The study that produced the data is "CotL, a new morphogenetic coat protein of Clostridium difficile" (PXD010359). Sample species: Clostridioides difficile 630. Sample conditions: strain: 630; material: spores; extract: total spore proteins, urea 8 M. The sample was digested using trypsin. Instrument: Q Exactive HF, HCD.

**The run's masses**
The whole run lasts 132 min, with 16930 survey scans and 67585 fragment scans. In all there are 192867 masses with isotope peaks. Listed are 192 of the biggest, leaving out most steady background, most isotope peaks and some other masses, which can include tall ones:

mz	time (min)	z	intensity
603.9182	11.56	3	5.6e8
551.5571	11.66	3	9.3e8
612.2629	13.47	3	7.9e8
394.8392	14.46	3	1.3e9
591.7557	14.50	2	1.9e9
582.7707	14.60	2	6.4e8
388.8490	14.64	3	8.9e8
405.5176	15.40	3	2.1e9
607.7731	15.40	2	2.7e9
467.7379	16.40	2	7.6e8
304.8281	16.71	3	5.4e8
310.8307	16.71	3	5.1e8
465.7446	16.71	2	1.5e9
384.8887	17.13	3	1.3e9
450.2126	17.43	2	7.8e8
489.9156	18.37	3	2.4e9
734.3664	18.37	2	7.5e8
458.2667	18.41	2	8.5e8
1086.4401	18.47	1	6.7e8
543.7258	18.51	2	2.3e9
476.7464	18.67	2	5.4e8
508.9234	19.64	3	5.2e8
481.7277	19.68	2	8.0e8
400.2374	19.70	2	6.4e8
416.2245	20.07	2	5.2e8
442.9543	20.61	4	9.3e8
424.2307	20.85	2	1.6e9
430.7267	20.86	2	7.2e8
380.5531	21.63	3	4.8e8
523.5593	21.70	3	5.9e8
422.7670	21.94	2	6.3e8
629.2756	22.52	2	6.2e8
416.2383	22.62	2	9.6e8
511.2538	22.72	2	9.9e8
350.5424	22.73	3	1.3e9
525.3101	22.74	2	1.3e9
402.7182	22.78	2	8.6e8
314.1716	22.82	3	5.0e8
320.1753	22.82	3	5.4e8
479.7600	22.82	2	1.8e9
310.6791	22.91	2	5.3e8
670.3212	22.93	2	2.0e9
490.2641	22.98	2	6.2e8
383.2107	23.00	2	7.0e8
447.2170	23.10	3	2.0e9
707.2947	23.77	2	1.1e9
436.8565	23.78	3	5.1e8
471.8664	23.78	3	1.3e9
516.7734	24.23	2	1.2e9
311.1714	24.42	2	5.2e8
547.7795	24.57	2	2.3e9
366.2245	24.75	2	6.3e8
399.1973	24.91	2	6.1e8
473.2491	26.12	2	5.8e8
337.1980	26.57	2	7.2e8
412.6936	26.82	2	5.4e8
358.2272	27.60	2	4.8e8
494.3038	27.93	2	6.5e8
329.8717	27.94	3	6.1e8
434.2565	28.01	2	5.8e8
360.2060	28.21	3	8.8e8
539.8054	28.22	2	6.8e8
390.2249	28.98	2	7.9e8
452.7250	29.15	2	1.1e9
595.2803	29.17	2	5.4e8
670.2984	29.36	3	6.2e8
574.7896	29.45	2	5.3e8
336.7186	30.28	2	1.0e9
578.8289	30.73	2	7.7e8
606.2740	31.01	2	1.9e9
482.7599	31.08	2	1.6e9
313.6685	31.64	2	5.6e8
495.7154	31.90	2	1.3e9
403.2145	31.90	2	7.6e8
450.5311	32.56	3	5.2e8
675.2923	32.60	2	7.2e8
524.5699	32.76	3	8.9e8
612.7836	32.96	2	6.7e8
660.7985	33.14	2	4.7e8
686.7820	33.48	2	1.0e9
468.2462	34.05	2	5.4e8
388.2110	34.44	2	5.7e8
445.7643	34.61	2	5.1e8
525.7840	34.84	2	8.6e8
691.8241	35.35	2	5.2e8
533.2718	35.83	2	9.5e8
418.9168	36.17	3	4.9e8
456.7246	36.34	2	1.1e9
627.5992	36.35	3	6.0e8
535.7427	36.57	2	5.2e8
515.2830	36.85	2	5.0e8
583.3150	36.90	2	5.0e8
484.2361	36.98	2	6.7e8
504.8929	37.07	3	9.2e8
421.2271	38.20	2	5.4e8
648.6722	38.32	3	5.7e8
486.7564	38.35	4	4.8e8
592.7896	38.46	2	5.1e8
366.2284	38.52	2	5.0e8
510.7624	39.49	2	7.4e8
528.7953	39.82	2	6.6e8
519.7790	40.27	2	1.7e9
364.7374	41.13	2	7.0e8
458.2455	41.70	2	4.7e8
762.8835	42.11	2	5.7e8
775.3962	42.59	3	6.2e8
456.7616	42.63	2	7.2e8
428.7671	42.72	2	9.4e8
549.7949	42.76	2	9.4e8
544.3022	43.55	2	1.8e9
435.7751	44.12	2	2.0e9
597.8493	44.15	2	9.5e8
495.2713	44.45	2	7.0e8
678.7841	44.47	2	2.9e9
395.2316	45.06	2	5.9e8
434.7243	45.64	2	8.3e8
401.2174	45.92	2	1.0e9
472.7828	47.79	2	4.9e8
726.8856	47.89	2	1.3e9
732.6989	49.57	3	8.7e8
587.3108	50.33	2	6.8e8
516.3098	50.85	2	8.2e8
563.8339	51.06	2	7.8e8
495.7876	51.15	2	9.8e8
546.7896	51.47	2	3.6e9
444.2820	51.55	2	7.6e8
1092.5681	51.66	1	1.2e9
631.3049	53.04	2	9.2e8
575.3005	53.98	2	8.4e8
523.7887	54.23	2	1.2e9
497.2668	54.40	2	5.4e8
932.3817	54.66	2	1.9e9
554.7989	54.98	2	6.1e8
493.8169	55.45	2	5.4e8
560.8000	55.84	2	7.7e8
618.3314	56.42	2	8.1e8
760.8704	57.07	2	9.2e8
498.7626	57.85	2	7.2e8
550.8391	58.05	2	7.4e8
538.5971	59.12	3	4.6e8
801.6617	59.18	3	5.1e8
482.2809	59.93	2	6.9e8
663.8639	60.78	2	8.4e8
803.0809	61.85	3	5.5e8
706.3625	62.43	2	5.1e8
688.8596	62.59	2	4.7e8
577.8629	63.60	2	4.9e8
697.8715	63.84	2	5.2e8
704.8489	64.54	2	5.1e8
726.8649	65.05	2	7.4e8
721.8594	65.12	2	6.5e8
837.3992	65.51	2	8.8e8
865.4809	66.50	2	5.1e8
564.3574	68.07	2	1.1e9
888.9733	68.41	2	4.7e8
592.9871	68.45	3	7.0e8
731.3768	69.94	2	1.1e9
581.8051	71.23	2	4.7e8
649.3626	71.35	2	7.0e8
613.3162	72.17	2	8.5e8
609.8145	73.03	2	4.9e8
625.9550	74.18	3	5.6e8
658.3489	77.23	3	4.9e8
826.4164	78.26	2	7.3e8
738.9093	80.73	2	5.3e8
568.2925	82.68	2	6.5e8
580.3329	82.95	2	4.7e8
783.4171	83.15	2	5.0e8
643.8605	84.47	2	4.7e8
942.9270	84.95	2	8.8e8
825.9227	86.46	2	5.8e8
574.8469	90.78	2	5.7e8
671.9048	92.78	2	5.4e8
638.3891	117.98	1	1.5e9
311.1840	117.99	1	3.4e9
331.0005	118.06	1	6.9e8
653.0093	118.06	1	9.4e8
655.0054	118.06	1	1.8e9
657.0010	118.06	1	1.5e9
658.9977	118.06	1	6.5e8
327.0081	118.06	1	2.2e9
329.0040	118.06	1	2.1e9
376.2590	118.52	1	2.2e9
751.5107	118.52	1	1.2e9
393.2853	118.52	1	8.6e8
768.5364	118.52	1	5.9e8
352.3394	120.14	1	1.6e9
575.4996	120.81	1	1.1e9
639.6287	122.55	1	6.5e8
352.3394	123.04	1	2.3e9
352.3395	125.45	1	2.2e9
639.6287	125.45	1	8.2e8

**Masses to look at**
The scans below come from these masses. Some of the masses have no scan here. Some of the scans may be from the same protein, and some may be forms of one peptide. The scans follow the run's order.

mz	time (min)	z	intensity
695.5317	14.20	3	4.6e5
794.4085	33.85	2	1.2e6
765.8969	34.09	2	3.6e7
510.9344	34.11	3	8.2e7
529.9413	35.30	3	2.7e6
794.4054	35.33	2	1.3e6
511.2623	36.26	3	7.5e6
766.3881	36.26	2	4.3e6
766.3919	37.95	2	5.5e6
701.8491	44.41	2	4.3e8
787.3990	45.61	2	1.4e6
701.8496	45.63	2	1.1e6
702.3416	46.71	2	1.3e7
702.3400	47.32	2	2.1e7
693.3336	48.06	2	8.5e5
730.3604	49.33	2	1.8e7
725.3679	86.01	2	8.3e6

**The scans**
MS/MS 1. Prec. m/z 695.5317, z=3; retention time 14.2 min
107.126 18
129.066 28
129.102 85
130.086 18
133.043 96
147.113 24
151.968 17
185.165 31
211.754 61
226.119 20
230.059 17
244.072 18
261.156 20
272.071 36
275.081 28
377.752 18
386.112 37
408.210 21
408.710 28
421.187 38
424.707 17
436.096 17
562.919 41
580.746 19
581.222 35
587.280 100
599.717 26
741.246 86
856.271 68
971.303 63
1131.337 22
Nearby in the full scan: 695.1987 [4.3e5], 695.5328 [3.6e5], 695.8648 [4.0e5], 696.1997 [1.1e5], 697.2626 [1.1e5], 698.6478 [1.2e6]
Call: EC(cam)NC(cam)NC(cam)DC(cam)DDC(cam)C(cam)C(cam)NK selected as M+1
Reliability: very high
Lower-ranked matches: none
From: Spore coat protein CotA (cotA, Q186G8)
Peak identities:
m/z 147.113: y1
m/z 261.156: y2
m/z 421.187: y3
m/z 581.222: y4
m/z 741.246: y5
m/z 856.271: y6
m/z 971.303: y7
m/z 1131.337: y8
m/z 129.102: y1-H2O
m/z 130.086: y1-NH3
m/z 272.071: b2-H2O
m/z 386.112: b3-H2O
m/z 436.096: internal-C(cam)DC(cam)
m/z 133.043: C(cam) immonium

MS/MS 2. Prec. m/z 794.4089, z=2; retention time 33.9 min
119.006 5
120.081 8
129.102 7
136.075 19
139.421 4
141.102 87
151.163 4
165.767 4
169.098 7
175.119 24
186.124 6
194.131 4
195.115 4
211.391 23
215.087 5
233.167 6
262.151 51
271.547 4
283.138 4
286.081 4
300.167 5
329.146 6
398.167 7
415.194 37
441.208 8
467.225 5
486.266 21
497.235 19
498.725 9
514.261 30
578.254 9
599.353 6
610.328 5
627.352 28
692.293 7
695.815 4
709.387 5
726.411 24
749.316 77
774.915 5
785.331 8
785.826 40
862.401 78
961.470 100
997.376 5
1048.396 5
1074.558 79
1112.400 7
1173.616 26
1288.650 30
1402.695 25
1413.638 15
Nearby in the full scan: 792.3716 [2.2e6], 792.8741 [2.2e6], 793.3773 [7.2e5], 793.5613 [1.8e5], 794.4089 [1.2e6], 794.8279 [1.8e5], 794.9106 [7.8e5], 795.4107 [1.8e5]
Call: (cam)-KNDVIVLGNSNDSR
Reliability: low
Lower-ranked matches: (cam)-KNDVLVLGNSNDSR (low)
From: Spore coat protein CotA (cotA, Q186G8)
Peak identities (first sequence):
m/z 175.119: y1
m/z 262.151: y2
m/z 578.254: y5
m/z 692.293: y6
m/z 749.316: y7
m/z 862.401: y8
m/z 961.470: y9
m/z 1074.558: y10
m/z 1173.616: y11
m/z 1288.650: y12
m/z 1402.695: y13
m/z 186.124: b1
m/z 300.167: b2
m/z 415.194: b3
m/z 514.261: b4
m/z 627.352: b5
m/z 726.411: b6
m/z 283.138: b2-NH3
m/z 398.167: b3-NH3
m/z 497.235: b4-NH3
m/z 709.387: b6-NH3
m/z 486.266: a4
m/z 599.353: a5
m/z 329.146: internal-NDV

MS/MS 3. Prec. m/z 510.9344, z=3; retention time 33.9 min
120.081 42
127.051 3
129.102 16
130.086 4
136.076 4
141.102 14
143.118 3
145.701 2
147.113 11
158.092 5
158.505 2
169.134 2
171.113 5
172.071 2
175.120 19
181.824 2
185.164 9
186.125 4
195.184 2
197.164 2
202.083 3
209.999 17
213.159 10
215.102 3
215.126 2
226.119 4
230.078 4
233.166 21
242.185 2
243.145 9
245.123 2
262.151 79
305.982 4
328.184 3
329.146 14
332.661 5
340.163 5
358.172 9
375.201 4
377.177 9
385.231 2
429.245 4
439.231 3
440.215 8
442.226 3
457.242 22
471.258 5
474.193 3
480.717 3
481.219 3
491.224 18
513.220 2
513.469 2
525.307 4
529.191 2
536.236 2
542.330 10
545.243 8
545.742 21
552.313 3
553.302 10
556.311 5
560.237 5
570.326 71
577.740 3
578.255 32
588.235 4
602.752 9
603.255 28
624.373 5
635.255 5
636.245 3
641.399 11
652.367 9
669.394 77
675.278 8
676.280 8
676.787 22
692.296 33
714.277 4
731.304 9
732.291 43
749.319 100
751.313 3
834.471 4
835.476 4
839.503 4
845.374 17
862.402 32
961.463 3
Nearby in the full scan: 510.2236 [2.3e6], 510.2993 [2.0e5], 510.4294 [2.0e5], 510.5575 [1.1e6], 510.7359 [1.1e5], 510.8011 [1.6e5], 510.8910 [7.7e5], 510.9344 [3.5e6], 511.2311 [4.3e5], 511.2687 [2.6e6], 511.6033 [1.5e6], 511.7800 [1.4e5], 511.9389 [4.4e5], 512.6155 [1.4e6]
Call: KNDVIVLGNSNDSR
Reliability: low
Lower-ranked matches: KNDVLVLGNSNDSR (low)
From: Spore coat protein CotA (cotA, Q186G8)
Peak identities (first sequence):
m/z 175.120: y1
m/z 262.151: y2
m/z 377.177: y3
m/z 491.224: y4
m/z 578.255: y5
m/z 692.296: y6
m/z 749.319: y7
m/z 862.402: y8
m/z 961.463: y9
m/z 243.145: b2
m/z 358.172: b3
m/z 457.242: b4
m/z 570.326: b5
m/z 669.394: b6
m/z 839.503: b8
m/z 158.092: y1-NH3
m/z 245.123: y2-NH3
m/z 474.193: y4-NH3
m/z 560.237: y5-H2O
m/z 675.278: y6-NH3
m/z 731.304: y7-H2O
m/z 732.291: y7-NH3
m/z 845.374: y8-NH3
m/z 226.119: b2-NH3
m/z 340.163: b3-H2O
m/z 439.231: b4-H2O
m/z 440.215: b4-NH3
m/z 552.313: b5-H2O
m/z 553.302: b5-NH3
m/z 652.367: b6-NH3
m/z 429.245: a4
m/z 542.330: a5
m/z 641.399: a6
m/z 143.118: internal-LG-CO
m/z 171.113: internal-LG
m/z 172.071: internal-GN
m/z 185.164: internal-VI-CO
m/z 202.083: internal-NS
m/z 213.159: internal-VI
m/z 215.102: internal-DV
m/z 230.078: internal-ND
m/z 328.184: internal-DVI
m/z 329.146: internal-NDV

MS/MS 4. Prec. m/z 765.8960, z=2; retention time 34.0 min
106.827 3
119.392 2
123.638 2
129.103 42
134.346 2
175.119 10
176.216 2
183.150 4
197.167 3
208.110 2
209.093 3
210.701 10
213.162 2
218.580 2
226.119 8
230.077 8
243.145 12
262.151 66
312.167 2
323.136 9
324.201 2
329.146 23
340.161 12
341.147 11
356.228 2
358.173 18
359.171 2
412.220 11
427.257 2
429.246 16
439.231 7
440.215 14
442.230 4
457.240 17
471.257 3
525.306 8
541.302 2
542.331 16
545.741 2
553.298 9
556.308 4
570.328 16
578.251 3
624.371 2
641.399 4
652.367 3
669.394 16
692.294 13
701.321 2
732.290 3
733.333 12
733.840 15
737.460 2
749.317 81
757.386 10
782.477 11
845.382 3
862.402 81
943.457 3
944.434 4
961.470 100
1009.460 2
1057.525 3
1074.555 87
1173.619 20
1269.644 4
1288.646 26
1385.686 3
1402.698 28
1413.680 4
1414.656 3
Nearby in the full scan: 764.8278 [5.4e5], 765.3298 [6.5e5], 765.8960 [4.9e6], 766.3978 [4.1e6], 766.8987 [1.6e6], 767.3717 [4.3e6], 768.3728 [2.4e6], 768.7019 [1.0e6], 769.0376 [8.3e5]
Call: KNDVIVLGNSNDSR
Reliability: low
Lower-ranked matches: KNDVLVLGNSNDSR (low)
From: Spore coat protein CotA (cotA, Q186G8)
Peak identities (first sequence):
m/z 175.119: y1
m/z 262.151: y2
m/z 578.251: y5
m/z 692.294: y6
m/z 749.317: y7
m/z 862.402: y8
m/z 961.470: y9
m/z 1074.555: y10
m/z 1173.619: y11
m/z 1288.646: y12
m/z 1402.698: y13
m/z 243.145: b2
m/z 358.173: b3
m/z 457.240: b4
m/z 570.328: b5
m/z 669.394: b6
m/z 782.477: b7
m/z 1269.644: b12
m/z 359.171: y3-H2O
m/z 732.290: y7-NH3
m/z 845.382: y8-NH3
m/z 943.457: y9-H2O
m/z 1057.525: y10-NH3
m/z 226.119: b2-NH3
m/z 340.161: b3-H2O
m/z 341.147: b3-NH3
m/z 439.231: b4-H2O
m/z 440.215: b4-NH3
m/z 553.298: b5-NH3
m/z 652.367: b6-NH3
m/z 429.246: a4
m/z 542.331: a5
m/z 641.399: a6
m/z 757.386: precursor-NH3++
m/z 213.162: internal-VI
m/z 230.077: internal-ND
m/z 329.146: internal-NDV
m/z 427.257: internal-DVIV
m/z 442.230: internal-NDVI

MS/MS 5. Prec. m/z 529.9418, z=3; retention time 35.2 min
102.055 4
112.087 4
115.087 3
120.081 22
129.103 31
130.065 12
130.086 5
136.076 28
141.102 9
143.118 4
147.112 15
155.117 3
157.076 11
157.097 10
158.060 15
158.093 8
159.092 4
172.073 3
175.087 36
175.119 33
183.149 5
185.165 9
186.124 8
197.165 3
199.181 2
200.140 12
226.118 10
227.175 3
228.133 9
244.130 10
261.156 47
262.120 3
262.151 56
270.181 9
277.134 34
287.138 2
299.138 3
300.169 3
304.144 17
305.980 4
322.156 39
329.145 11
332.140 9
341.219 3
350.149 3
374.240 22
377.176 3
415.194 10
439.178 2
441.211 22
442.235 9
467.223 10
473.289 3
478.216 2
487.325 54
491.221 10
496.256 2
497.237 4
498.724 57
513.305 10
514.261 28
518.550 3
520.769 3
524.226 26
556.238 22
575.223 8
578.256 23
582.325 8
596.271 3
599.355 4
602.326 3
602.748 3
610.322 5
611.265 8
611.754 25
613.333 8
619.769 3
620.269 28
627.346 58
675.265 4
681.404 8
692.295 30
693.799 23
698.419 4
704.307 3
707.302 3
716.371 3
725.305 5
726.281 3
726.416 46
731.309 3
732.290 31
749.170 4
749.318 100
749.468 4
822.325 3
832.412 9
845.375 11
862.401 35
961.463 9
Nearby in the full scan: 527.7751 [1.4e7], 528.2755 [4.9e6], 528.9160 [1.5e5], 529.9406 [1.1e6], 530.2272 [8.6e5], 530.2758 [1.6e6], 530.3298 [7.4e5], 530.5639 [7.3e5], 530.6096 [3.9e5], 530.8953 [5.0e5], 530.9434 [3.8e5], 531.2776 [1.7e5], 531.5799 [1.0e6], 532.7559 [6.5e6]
Call: (cam)-KNDVIVLGNSNDSR
Reliability: low
Lower-ranked matches: (cam)-KNDVLVLGNSNDSR (low); K(cam)NDVIVLGNSNDSR (very low)
From: Spore coat protein CotA (cotA, Q186G8)
Peak identities (first sequence):
m/z 175.119: y1
m/z 262.151: y2
m/z 377.176: y3
m/z 491.221: y4
m/z 578.256: y5
m/z 692.295: y6
m/z 749.318: y7
m/z 862.401: y8
m/z 961.463: y9
m/z 186.124: b1
m/z 300.169: b2
m/z 415.194: b3
m/z 514.261: b4
m/z 627.346: b5
m/z 726.416: b6
m/z 158.093: y1-NH3
m/z 675.265: y6-NH3
m/z 731.309: y7-H2O
m/z 732.290: y7-NH3
m/z 845.375: y8-NH3
m/z 496.256: b4-H2O
m/z 497.237: b4-NH3
m/z 610.322: b5-NH3
m/z 599.355: a5
m/z 698.419: a6
m/z 270.181: internal-VLG
m/z 329.145: internal-NDV
m/z 112.087: R-NH3 immonium

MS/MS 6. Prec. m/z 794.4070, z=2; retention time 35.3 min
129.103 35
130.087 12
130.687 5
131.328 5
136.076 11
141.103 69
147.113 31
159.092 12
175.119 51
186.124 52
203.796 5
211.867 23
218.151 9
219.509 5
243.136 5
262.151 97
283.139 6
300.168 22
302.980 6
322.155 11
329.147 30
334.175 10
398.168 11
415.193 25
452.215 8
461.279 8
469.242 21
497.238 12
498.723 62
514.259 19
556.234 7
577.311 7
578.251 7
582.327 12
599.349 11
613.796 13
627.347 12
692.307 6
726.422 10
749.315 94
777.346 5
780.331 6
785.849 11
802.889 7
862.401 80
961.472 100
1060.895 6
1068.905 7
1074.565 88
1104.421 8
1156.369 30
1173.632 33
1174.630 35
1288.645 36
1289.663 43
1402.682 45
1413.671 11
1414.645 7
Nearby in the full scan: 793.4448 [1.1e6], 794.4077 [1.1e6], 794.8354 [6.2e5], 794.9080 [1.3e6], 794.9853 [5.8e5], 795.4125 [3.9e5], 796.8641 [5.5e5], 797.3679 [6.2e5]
Call: (cam)-KNDVIVLGNSNDSR
Reliability: low
Lower-ranked matches: (cam)-KNDVLVLGNSNDSR (low); K(cam)NDVIVLGNSNDSR (very low)
From: Spore coat protein CotA (cotA, Q186G8)
Peak identities (first sequence):
m/z 175.119: y1
m/z 262.151: y2
m/z 578.251: y5
m/z 692.307: y6
m/z 749.315: y7
m/z 862.401: y8
m/z 961.472: y9
m/z 1074.565: y10
m/z 1173.632: y11
m/z 1288.645: y12
m/z 1402.682: y13
m/z 186.124: b1
m/z 300.168: b2
m/z 415.193: b3
m/z 514.259: b4
m/z 627.347: b5
m/z 726.422: b6
m/z 1413.671: b13
m/z 283.139: b2-NH3
m/z 398.168: b3-NH3
m/z 497.238: b4-NH3
m/z 599.349: a5
m/z 329.147: internal-NDV
m/z 1174.630: y11 iso1

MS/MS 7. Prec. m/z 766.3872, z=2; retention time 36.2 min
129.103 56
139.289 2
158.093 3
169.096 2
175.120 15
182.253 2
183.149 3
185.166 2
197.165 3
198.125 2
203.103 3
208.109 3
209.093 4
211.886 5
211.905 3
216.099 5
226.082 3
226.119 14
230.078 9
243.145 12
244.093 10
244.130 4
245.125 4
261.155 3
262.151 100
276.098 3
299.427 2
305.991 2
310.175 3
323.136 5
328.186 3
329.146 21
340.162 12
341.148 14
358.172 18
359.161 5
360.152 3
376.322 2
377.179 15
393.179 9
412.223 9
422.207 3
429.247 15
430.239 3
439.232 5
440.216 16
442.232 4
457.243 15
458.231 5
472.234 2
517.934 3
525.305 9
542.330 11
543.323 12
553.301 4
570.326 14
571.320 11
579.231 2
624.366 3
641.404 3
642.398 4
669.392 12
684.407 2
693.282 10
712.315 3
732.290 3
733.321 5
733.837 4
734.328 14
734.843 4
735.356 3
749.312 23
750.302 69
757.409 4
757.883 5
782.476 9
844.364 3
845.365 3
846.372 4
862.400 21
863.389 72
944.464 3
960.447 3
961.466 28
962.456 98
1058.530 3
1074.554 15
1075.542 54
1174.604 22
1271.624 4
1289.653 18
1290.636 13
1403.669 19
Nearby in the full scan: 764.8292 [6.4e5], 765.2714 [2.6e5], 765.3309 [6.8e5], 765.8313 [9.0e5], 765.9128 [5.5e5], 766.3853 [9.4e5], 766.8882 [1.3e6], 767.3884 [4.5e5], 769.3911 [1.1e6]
Call: KNDVIVLGNSN(deam)DSR
Reliability: low
Lower-ranked matches: KNDVLVLGNSN(deam)DSR (low)
From: Spore coat protein CotA (cotA, Q186G8)
Peak identities (first sequence):
m/z 175.120: y1
m/z 262.151: y2
m/z 377.179: y3
m/z 579.231: y5
m/z 693.282: y6
m/z 750.302: y7
m/z 863.389: y8
m/z 962.456: y9
m/z 1075.542: y10
m/z 1174.604: y11
m/z 1403.669: y13
m/z 243.145: b2
m/z 358.172: b3
m/z 457.243: b4
m/z 570.326: b5
m/z 669.392: b6
m/z 782.476: b7
m/z 158.093: y1-NH3
m/z 245.125: y2-NH3
m/z 360.152: y3-NH3
m/z 732.290: y7-H2O
m/z 1271.624: y12-H2O
m/z 226.119: b2-NH3
m/z 340.162: b3-H2O
m/z 341.148: b3-NH3
m/z 439.232: b4-H2O
m/z 440.216: b4-NH3
m/z 553.301: b5-NH3
m/z 429.247: a4
m/z 542.330: a5
m/z 757.883: precursor-NH3++
m/z 230.078: internal-ND
m/z 328.186: internal-DVI
m/z 329.146: internal-NDV
m/z 442.232: internal-NDVI

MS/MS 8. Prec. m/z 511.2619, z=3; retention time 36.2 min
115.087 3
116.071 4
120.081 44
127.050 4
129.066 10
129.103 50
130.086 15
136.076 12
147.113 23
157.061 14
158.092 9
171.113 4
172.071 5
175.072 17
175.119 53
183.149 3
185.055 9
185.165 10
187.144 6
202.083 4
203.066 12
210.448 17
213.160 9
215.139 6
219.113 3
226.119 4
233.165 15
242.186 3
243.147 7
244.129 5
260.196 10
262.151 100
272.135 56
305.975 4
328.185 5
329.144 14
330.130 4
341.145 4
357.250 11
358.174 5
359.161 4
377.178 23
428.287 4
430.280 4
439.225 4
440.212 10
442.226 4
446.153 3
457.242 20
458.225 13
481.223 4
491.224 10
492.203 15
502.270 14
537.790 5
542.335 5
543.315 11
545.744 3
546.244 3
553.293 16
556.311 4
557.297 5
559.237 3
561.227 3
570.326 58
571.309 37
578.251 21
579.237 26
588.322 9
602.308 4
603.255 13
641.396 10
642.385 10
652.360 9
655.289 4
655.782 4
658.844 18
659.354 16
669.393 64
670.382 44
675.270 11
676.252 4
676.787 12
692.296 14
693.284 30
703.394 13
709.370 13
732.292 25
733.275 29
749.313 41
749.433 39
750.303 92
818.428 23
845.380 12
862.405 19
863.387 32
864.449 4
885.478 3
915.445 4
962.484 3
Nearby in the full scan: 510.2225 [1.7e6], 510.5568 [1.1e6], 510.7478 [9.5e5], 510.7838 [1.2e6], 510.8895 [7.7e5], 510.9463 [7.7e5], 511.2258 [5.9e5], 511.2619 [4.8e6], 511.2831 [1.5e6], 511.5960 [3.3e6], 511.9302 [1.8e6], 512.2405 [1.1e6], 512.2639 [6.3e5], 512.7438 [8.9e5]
Call: KNDVIVLGNSN(deam)DSR
Reliability: moderate
Lower-ranked matches: KNDVIVLGN(deam)SNDSR (very low)
From: Spore coat protein CotA (cotA, Q186G8)
Peak identities (first sequence):
m/z 175.119: y1
m/z 262.151: y2
m/z 377.178: y3
m/z 492.203: y4
m/z 579.237: y5
m/z 693.284: y6
m/z 750.303: y7
m/z 863.387: y8
m/z 243.147: b2
m/z 358.174: b3
m/z 457.242: b4
m/z 570.326: b5
m/z 669.393: b6
m/z 158.092: y1-NH3
m/z 561.227: y5-H2O
m/z 675.270: y6-H2O
m/z 676.252: y6-NH3
m/z 732.292: y7-H2O
m/z 733.275: y7-NH3
m/z 845.380: y8-H2O
m/z 226.119: b2-NH3
m/z 341.145: b3-NH3
m/z 439.225: b4-H2O
m/z 440.212: b4-NH3
m/z 553.293: b5-NH3
m/z 652.360: b6-NH3
m/z 542.335: a5
m/z 641.396: a6
m/z 171.113: internal-LG
m/z 172.071: internal-GN
m/z 175.072: internal-SN(deam)-CO
m/z 185.055: internal-SN(deam)-H2O
m/z 185.165: internal-VI-CO
m/z 202.083: internal-NS
m/z 203.066: internal-SN(deam)
m/z 213.160: internal-VI
m/z 328.185: internal-DVI
m/z 329.144: internal-NDV

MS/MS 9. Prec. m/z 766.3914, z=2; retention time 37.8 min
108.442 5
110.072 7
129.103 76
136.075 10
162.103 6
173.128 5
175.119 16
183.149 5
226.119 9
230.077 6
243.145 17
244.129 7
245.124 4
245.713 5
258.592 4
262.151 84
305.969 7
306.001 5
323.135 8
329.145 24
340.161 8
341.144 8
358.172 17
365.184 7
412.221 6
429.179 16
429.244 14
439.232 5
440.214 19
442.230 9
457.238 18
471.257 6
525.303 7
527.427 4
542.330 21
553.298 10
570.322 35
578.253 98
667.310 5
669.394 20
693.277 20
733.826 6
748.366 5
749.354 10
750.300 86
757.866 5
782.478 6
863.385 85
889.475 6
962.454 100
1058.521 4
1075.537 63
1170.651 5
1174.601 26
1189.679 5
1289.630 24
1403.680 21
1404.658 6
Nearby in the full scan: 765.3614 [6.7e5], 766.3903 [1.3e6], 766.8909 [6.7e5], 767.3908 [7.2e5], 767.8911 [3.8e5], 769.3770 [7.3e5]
Call: KNDVIVLGN(deam)SNDSR
Reliability: low
Lower-ranked matches: KNDVLVLGN(deam)SNDSR (low)
From: Spore coat protein CotA (cotA, Q186G8)
Peak identities (first sequence):
m/z 175.119: y1
m/z 262.151: y2
m/z 578.253: y5
m/z 693.277: y6
m/z 750.300: y7
m/z 863.385: y8
m/z 962.454: y9
m/z 1075.537: y10
m/z 1174.601: y11
m/z 1289.630: y12
m/z 1403.680: y13
m/z 243.145: b2
m/z 358.172: b3
m/z 457.238: b4
m/z 570.322: b5
m/z 669.394: b6
m/z 782.478: b7
m/z 245.124: y2-NH3
m/z 1058.521: y10-NH3
m/z 226.119: b2-NH3
m/z 340.161: b3-H2O
m/z 341.144: b3-NH3
m/z 439.232: b4-H2O
m/z 440.214: b4-NH3
m/z 553.298: b5-NH3
m/z 429.244: a4
m/z 542.330: a5
m/z 230.077: internal-ND
m/z 329.145: internal-NDV
m/z 442.230: internal-NDVI

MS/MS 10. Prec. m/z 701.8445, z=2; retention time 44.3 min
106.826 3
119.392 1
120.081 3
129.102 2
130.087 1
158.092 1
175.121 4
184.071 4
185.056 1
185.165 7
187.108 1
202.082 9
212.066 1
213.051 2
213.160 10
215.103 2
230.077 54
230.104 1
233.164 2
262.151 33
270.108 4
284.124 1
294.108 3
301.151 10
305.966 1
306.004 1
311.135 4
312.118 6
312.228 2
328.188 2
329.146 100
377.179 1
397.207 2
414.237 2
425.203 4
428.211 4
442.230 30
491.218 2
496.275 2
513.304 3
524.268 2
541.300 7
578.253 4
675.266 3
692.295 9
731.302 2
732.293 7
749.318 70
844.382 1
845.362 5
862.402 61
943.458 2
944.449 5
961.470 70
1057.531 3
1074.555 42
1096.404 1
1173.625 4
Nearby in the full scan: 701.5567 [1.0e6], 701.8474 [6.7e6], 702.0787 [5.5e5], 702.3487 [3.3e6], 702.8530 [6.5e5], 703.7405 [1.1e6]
Call: NDVIVLGNSNDSR
Reliability: low
Lower-ranked matches: NDVLVLGNSNDSR (low)
From: Spore coat protein CotA (cotA, Q186G8)
Peak identities (first sequence):
m/z 175.121: y1
m/z 262.151: y2
m/z 377.179: y3
m/z 491.218: y4
m/z 578.253: y5
m/z 692.295: y6
m/z 749.318: y7
m/z 862.402: y8
m/z 961.470: y9
m/z 1074.555: y10
m/z 1173.625: y11
m/z 230.077: b2
m/z 329.146: b3
m/z 442.230: b4
m/z 541.300: b5
m/z 158.092: y1-NH3
m/z 675.266: y6-NH3
m/z 731.302: y7-H2O
m/z 732.293: y7-NH3
m/z 943.458: y9-H2O
m/z 944.449: y9-NH3
m/z 1057.531: y10-NH3
m/z 212.066: b2-H2O
m/z 213.051: b2-NH3
m/z 311.135: b3-H2O
m/z 312.118: b3-NH3
m/z 425.203: b4-NH3
m/z 524.268: b5-NH3
m/z 202.082: a2
m/z 301.151: a3
m/z 414.237: a4
m/z 513.304: a5
m/z 185.165: internal-VI-CO
m/z 187.108: internal-DV-CO
m/z 213.160: internal-VI
m/z 215.103: internal-DV
m/z 312.228: internal-VIV
m/z 328.188: internal-DVI

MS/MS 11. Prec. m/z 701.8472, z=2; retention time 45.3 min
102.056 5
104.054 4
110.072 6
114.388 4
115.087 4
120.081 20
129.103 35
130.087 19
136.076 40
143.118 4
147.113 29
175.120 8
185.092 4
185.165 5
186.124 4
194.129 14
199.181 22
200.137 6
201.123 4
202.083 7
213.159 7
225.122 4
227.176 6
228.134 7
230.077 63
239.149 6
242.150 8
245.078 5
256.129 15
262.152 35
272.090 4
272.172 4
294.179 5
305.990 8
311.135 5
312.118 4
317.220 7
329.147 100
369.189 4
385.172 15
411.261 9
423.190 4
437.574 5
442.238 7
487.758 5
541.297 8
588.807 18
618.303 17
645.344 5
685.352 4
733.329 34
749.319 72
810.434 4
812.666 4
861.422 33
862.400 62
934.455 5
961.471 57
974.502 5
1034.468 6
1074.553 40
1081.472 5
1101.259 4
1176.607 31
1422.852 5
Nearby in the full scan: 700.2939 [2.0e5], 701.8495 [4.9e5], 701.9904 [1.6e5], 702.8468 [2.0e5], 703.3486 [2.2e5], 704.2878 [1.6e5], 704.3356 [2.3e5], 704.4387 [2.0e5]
Call: NDVIVLGNSNDSR
Reliability: low
Lower-ranked matches: NDVLVLGNSNDSR (low)
From: Spore coat protein CotA (cotA, Q186G8)
Peak identities (first sequence):
m/z 175.120: y1
m/z 262.152: y2
m/z 749.319: y7
m/z 862.400: y8
m/z 961.471: y9
m/z 1074.553: y10
m/z 230.077: b2
m/z 329.147: b3
m/z 541.297: b5
m/z 423.190: y8-NH3++
m/z 311.135: b3-H2O
m/z 312.118: b3-NH3
m/z 202.083: a2
m/z 185.165: internal-VI-CO
m/z 213.159: internal-VI

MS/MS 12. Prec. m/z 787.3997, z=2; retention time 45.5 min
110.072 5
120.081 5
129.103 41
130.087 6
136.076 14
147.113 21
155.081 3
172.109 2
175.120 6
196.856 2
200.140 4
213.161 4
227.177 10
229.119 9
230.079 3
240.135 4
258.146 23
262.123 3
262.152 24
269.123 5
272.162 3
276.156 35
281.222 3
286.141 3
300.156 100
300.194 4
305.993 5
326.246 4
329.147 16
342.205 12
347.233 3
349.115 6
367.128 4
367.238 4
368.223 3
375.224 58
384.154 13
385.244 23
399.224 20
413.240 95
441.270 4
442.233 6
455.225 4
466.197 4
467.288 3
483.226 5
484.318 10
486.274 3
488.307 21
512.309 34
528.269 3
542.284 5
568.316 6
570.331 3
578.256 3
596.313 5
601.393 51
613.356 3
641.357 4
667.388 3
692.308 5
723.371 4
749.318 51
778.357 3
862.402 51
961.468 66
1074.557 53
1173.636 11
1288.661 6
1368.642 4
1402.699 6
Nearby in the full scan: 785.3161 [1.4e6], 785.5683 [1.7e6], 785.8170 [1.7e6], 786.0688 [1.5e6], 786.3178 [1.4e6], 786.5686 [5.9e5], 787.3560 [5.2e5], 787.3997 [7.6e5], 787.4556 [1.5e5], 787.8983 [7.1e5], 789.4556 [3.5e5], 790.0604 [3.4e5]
Call: (carb)-KNDVIVLGNSNDSR
Reliability: low
Lower-ranked matches: (carb)-KNDVLVLGNSNDSR (low); K(carb)NDVIVLGNSNDSR (very low)
From: Spore coat protein CotA (cotA, Q186G8)
Peak identities (first sequence):
m/z 175.120: y1
m/z 262.152: y2
m/z 578.256: y5
m/z 692.308: y6
m/z 749.318: y7
m/z 862.402: y8
m/z 961.468: y9
m/z 1074.557: y10
m/z 1173.636: y11
m/z 1288.661: y12
m/z 1402.699: y13
m/z 172.109: b1
m/z 413.240: b7++
m/z 542.284: b10++
m/z 269.123: b2-NH3
m/z 384.154: b3-NH3
m/z 483.226: b4-NH3
m/z 596.313: b5-NH3
m/z 326.246: internal-IVL
m/z 329.147: internal-NDV
m/z 442.233: internal-NDVI

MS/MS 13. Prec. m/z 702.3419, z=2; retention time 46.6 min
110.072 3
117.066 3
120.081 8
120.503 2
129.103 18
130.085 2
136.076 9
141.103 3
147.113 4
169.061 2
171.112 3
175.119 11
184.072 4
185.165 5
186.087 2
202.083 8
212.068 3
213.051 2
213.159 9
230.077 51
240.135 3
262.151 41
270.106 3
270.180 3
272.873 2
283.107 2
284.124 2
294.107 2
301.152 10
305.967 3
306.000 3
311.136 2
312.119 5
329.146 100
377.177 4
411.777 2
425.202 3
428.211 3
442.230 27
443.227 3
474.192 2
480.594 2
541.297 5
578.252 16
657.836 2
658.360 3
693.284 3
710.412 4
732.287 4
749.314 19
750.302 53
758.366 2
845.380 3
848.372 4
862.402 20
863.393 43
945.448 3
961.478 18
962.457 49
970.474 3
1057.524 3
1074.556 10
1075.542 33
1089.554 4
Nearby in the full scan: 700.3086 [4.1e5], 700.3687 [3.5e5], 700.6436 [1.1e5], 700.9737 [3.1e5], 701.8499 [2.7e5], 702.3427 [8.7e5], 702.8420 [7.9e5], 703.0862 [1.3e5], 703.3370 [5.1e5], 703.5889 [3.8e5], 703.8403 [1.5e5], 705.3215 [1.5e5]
Call: NDVIVLGN(deam)SNDSR
Reliability: low
Lower-ranked matches: NDVLVLGN(deam)SNDSR (low)
From: Spore coat protein CotA (cotA, Q186G8)
Peak identities (first sequence):
m/z 175.119: y1
m/z 262.151: y2
m/z 377.177: y3
m/z 578.252: y5
m/z 693.284: y6
m/z 750.302: y7
m/z 863.393: y8
m/z 962.457: y9
m/z 1075.542: y10
m/z 230.077: b2
m/z 329.146: b3
m/z 442.230: b4
m/z 541.297: b5
m/z 474.192: y4-NH3
m/z 732.287: y7-H2O
m/z 845.380: y8-H2O
m/z 1057.524: y10-H2O
m/z 212.068: b2-H2O
m/z 213.051: b2-NH3
m/z 311.136: b3-H2O
m/z 312.119: b3-NH3
m/z 425.202: b4-NH3
m/z 202.083: a2
m/z 301.152: a3
m/z 171.112: internal-LG
m/z 185.165: internal-VI-CO
m/z 213.159: internal-VI
m/z 270.180: internal-VLG

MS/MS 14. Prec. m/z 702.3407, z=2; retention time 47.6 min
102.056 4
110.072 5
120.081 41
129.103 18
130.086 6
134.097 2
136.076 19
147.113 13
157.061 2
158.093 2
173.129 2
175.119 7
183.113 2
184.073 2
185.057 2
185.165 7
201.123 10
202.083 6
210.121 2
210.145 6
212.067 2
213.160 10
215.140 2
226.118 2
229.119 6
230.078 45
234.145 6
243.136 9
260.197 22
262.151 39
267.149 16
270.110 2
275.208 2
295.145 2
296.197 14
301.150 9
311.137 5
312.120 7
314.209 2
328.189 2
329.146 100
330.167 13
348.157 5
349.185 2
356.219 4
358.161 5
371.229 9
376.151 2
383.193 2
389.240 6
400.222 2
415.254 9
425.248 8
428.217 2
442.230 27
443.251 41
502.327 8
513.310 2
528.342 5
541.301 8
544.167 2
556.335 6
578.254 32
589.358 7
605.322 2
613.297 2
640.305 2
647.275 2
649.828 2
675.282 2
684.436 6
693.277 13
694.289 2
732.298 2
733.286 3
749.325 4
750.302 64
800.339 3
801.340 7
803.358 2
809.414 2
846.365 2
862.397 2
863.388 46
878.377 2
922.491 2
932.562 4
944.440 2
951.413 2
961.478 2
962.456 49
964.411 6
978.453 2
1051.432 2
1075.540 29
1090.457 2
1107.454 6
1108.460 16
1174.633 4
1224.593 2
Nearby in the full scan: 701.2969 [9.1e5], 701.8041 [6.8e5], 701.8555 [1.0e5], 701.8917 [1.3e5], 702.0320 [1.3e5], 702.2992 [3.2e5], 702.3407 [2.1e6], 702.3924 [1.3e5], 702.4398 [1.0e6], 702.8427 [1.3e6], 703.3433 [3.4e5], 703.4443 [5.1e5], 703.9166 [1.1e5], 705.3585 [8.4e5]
Call: NDVIVLGN(deam)SNDSR
Reliability: low
Lower-ranked matches: NDVLVLGN(deam)SNDSR (low)
From: Spore coat protein CotA (cotA, Q186G8)
Peak identities (first sequence):
m/z 175.119: y1
m/z 262.151: y2
m/z 578.254: y5
m/z 693.277: y6
m/z 750.302: y7
m/z 863.388: y8
m/z 962.456: y9
m/z 1075.540: y10
m/z 230.078: b2
m/z 329.146: b3
m/z 442.230: b4
m/z 541.301: b5
m/z 158.093: y1-NH3
m/z 732.298: y7-H2O
m/z 846.365: y8-NH3
m/z 944.440: y9-H2O
m/z 212.067: b2-H2O
m/z 311.137: b3-H2O
m/z 312.120: b3-NH3
m/z 202.083: a2
m/z 301.150: a3
m/z 185.165: internal-VI-CO
m/z 213.160: internal-VI
m/z 328.189: internal-DVI

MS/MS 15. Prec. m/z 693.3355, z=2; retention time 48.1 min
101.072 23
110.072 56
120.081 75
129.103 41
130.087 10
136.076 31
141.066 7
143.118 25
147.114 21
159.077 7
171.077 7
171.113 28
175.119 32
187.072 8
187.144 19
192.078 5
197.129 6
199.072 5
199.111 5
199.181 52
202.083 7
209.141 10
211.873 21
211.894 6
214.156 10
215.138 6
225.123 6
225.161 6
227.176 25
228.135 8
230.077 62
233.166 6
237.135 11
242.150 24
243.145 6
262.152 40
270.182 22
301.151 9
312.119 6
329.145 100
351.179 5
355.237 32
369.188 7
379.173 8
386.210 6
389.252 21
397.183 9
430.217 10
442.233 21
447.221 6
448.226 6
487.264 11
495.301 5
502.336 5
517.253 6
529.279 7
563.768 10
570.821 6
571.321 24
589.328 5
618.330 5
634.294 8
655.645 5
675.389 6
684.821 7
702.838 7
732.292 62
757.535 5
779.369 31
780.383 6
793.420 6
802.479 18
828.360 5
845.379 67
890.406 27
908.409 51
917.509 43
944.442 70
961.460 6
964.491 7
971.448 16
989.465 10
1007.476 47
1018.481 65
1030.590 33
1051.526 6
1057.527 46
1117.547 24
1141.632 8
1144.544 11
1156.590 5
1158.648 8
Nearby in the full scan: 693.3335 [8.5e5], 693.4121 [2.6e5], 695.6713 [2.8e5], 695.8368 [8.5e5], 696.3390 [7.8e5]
Call: NDVIVLGN(-nh3)SNDSR
Reliability: very low
Lower-ranked matches: NDVLVLGN(-nh3)SNDSR (very low); NDVIVLGNSN(-nh3)DSR (very low)
From: Spore coat protein CotA (cotA, Q186G8), if the peptide is right
Peak identities (first sequence):
m/z 175.119: y1
m/z 262.152: y2
m/z 732.292: y7
m/z 845.379: y8
m/z 944.442: y9
m/z 1057.527: y10
m/z 1156.590: y11
m/z 230.077: b2
m/z 329.145: b3
m/z 442.233: b4
m/z 828.360: y8-NH3
m/z 312.119: b3-NH3
m/z 202.083: a2
m/z 301.151: a3
m/z 684.821: precursor-NH3++
m/z 270.182: internal-VLG

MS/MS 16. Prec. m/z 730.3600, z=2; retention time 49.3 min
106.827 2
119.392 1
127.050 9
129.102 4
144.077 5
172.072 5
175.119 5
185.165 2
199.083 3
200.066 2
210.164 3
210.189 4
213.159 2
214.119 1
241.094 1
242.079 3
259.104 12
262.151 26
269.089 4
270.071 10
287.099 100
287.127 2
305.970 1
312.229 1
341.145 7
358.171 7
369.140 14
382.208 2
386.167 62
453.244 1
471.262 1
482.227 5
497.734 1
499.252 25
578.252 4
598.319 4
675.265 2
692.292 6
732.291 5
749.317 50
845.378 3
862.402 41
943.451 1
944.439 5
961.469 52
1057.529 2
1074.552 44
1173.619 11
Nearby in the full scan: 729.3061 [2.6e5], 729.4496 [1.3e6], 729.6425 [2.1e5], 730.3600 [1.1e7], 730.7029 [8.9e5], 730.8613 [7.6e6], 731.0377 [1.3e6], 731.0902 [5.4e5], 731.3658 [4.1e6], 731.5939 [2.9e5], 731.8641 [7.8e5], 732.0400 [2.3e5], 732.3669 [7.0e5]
Call: (cam)-NDVIVLGNSNDSR
Reliability: low
Lower-ranked matches: (cam)-NDVLVLGNSNDSR (low)
From: Spore coat protein CotA (cotA, Q186G8), if the peptide is right
Peak identities (first sequence):
m/z 175.119: y1
m/z 262.151: y2
m/z 578.252: y5
m/z 692.292: y6
m/z 749.317: y7
m/z 862.402: y8
m/z 961.469: y9
m/z 1074.552: y10
m/z 1173.619: y11
m/z 172.072: b1
m/z 287.099: b2
m/z 386.167: b3
m/z 499.252: b4
m/z 598.319: b5
m/z 675.265: y6-NH3
m/z 732.291: y7-NH3
m/z 845.378: y8-NH3
m/z 943.451: y9-H2O
m/z 944.439: y9-NH3
m/z 1057.529: y10-NH3
m/z 269.089: b2-H2O
m/z 270.071: b2-NH3
m/z 369.140: b3-NH3
m/z 482.227: b4-NH3
m/z 144.077: a1
m/z 259.104: a2
m/z 358.171: a3
m/z 185.165: internal-VI-CO
m/z 213.159: internal-VI
m/z 312.229: internal-VIV

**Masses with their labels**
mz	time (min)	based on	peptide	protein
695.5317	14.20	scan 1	EC(cam)NC(cam)NC(cam)DC(cam)DDC(cam)C(cam)C(cam)NK selected as M+1	cotA
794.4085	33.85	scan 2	(cam)-KNDVIVLGNSNDSR (I or L uncertain)	cotA
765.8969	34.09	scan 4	KNDVIVLGNSNDSR (I or L uncertain)	cotA
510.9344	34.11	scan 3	KNDVIVLGNSNDSR (I or L uncertain)	cotA
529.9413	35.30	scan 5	(cam)-KNDVIVLGNSNDSR (site uncertain)	cotA
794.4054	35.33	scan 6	(cam)-KNDVIVLGNSNDSR (site uncertain)	cotA
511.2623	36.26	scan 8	KNDVIVLGNSN(deam)DSR (site uncertain)	cotA
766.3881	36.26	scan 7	KNDVIVLGNSN(deam)DSR (I or L uncertain)	cotA
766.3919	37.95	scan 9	KNDVIVLGN(deam)SNDSR (I or L uncertain)	cotA
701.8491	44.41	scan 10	NDVIVLGNSNDSR (I or L uncertain)	cotA
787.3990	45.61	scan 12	(carb)-KNDVIVLGNSNDSR (site uncertain)	cotA
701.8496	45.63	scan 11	NDVIVLGNSNDSR (I or L uncertain)	cotA
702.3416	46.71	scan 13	NDVIVLGN(deam)SNDSR (I or L uncertain)	cotA
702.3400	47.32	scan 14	NDVIVLGN(deam)SNDSR (I or L uncertain)	cotA
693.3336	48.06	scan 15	NDVIVLGN(-nh3)SNDSR (only a guess)	cotA, if the peptide is right
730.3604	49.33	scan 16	(cam)-NDVIVLGNSNDSR (only a guess)	cotA, if the peptide is right
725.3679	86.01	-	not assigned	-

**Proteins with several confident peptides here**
- Scans 1, 2, 3, 4, 5, 6, 7, 8, 9, 10, 11, 12, 13 and 14: 3 peptides of Spore coat protein CotA (cotA, Q186G8). These scans cover residues 232-246 and 279-292 of its 305 residues. Scans 15 and 16 may belong here too.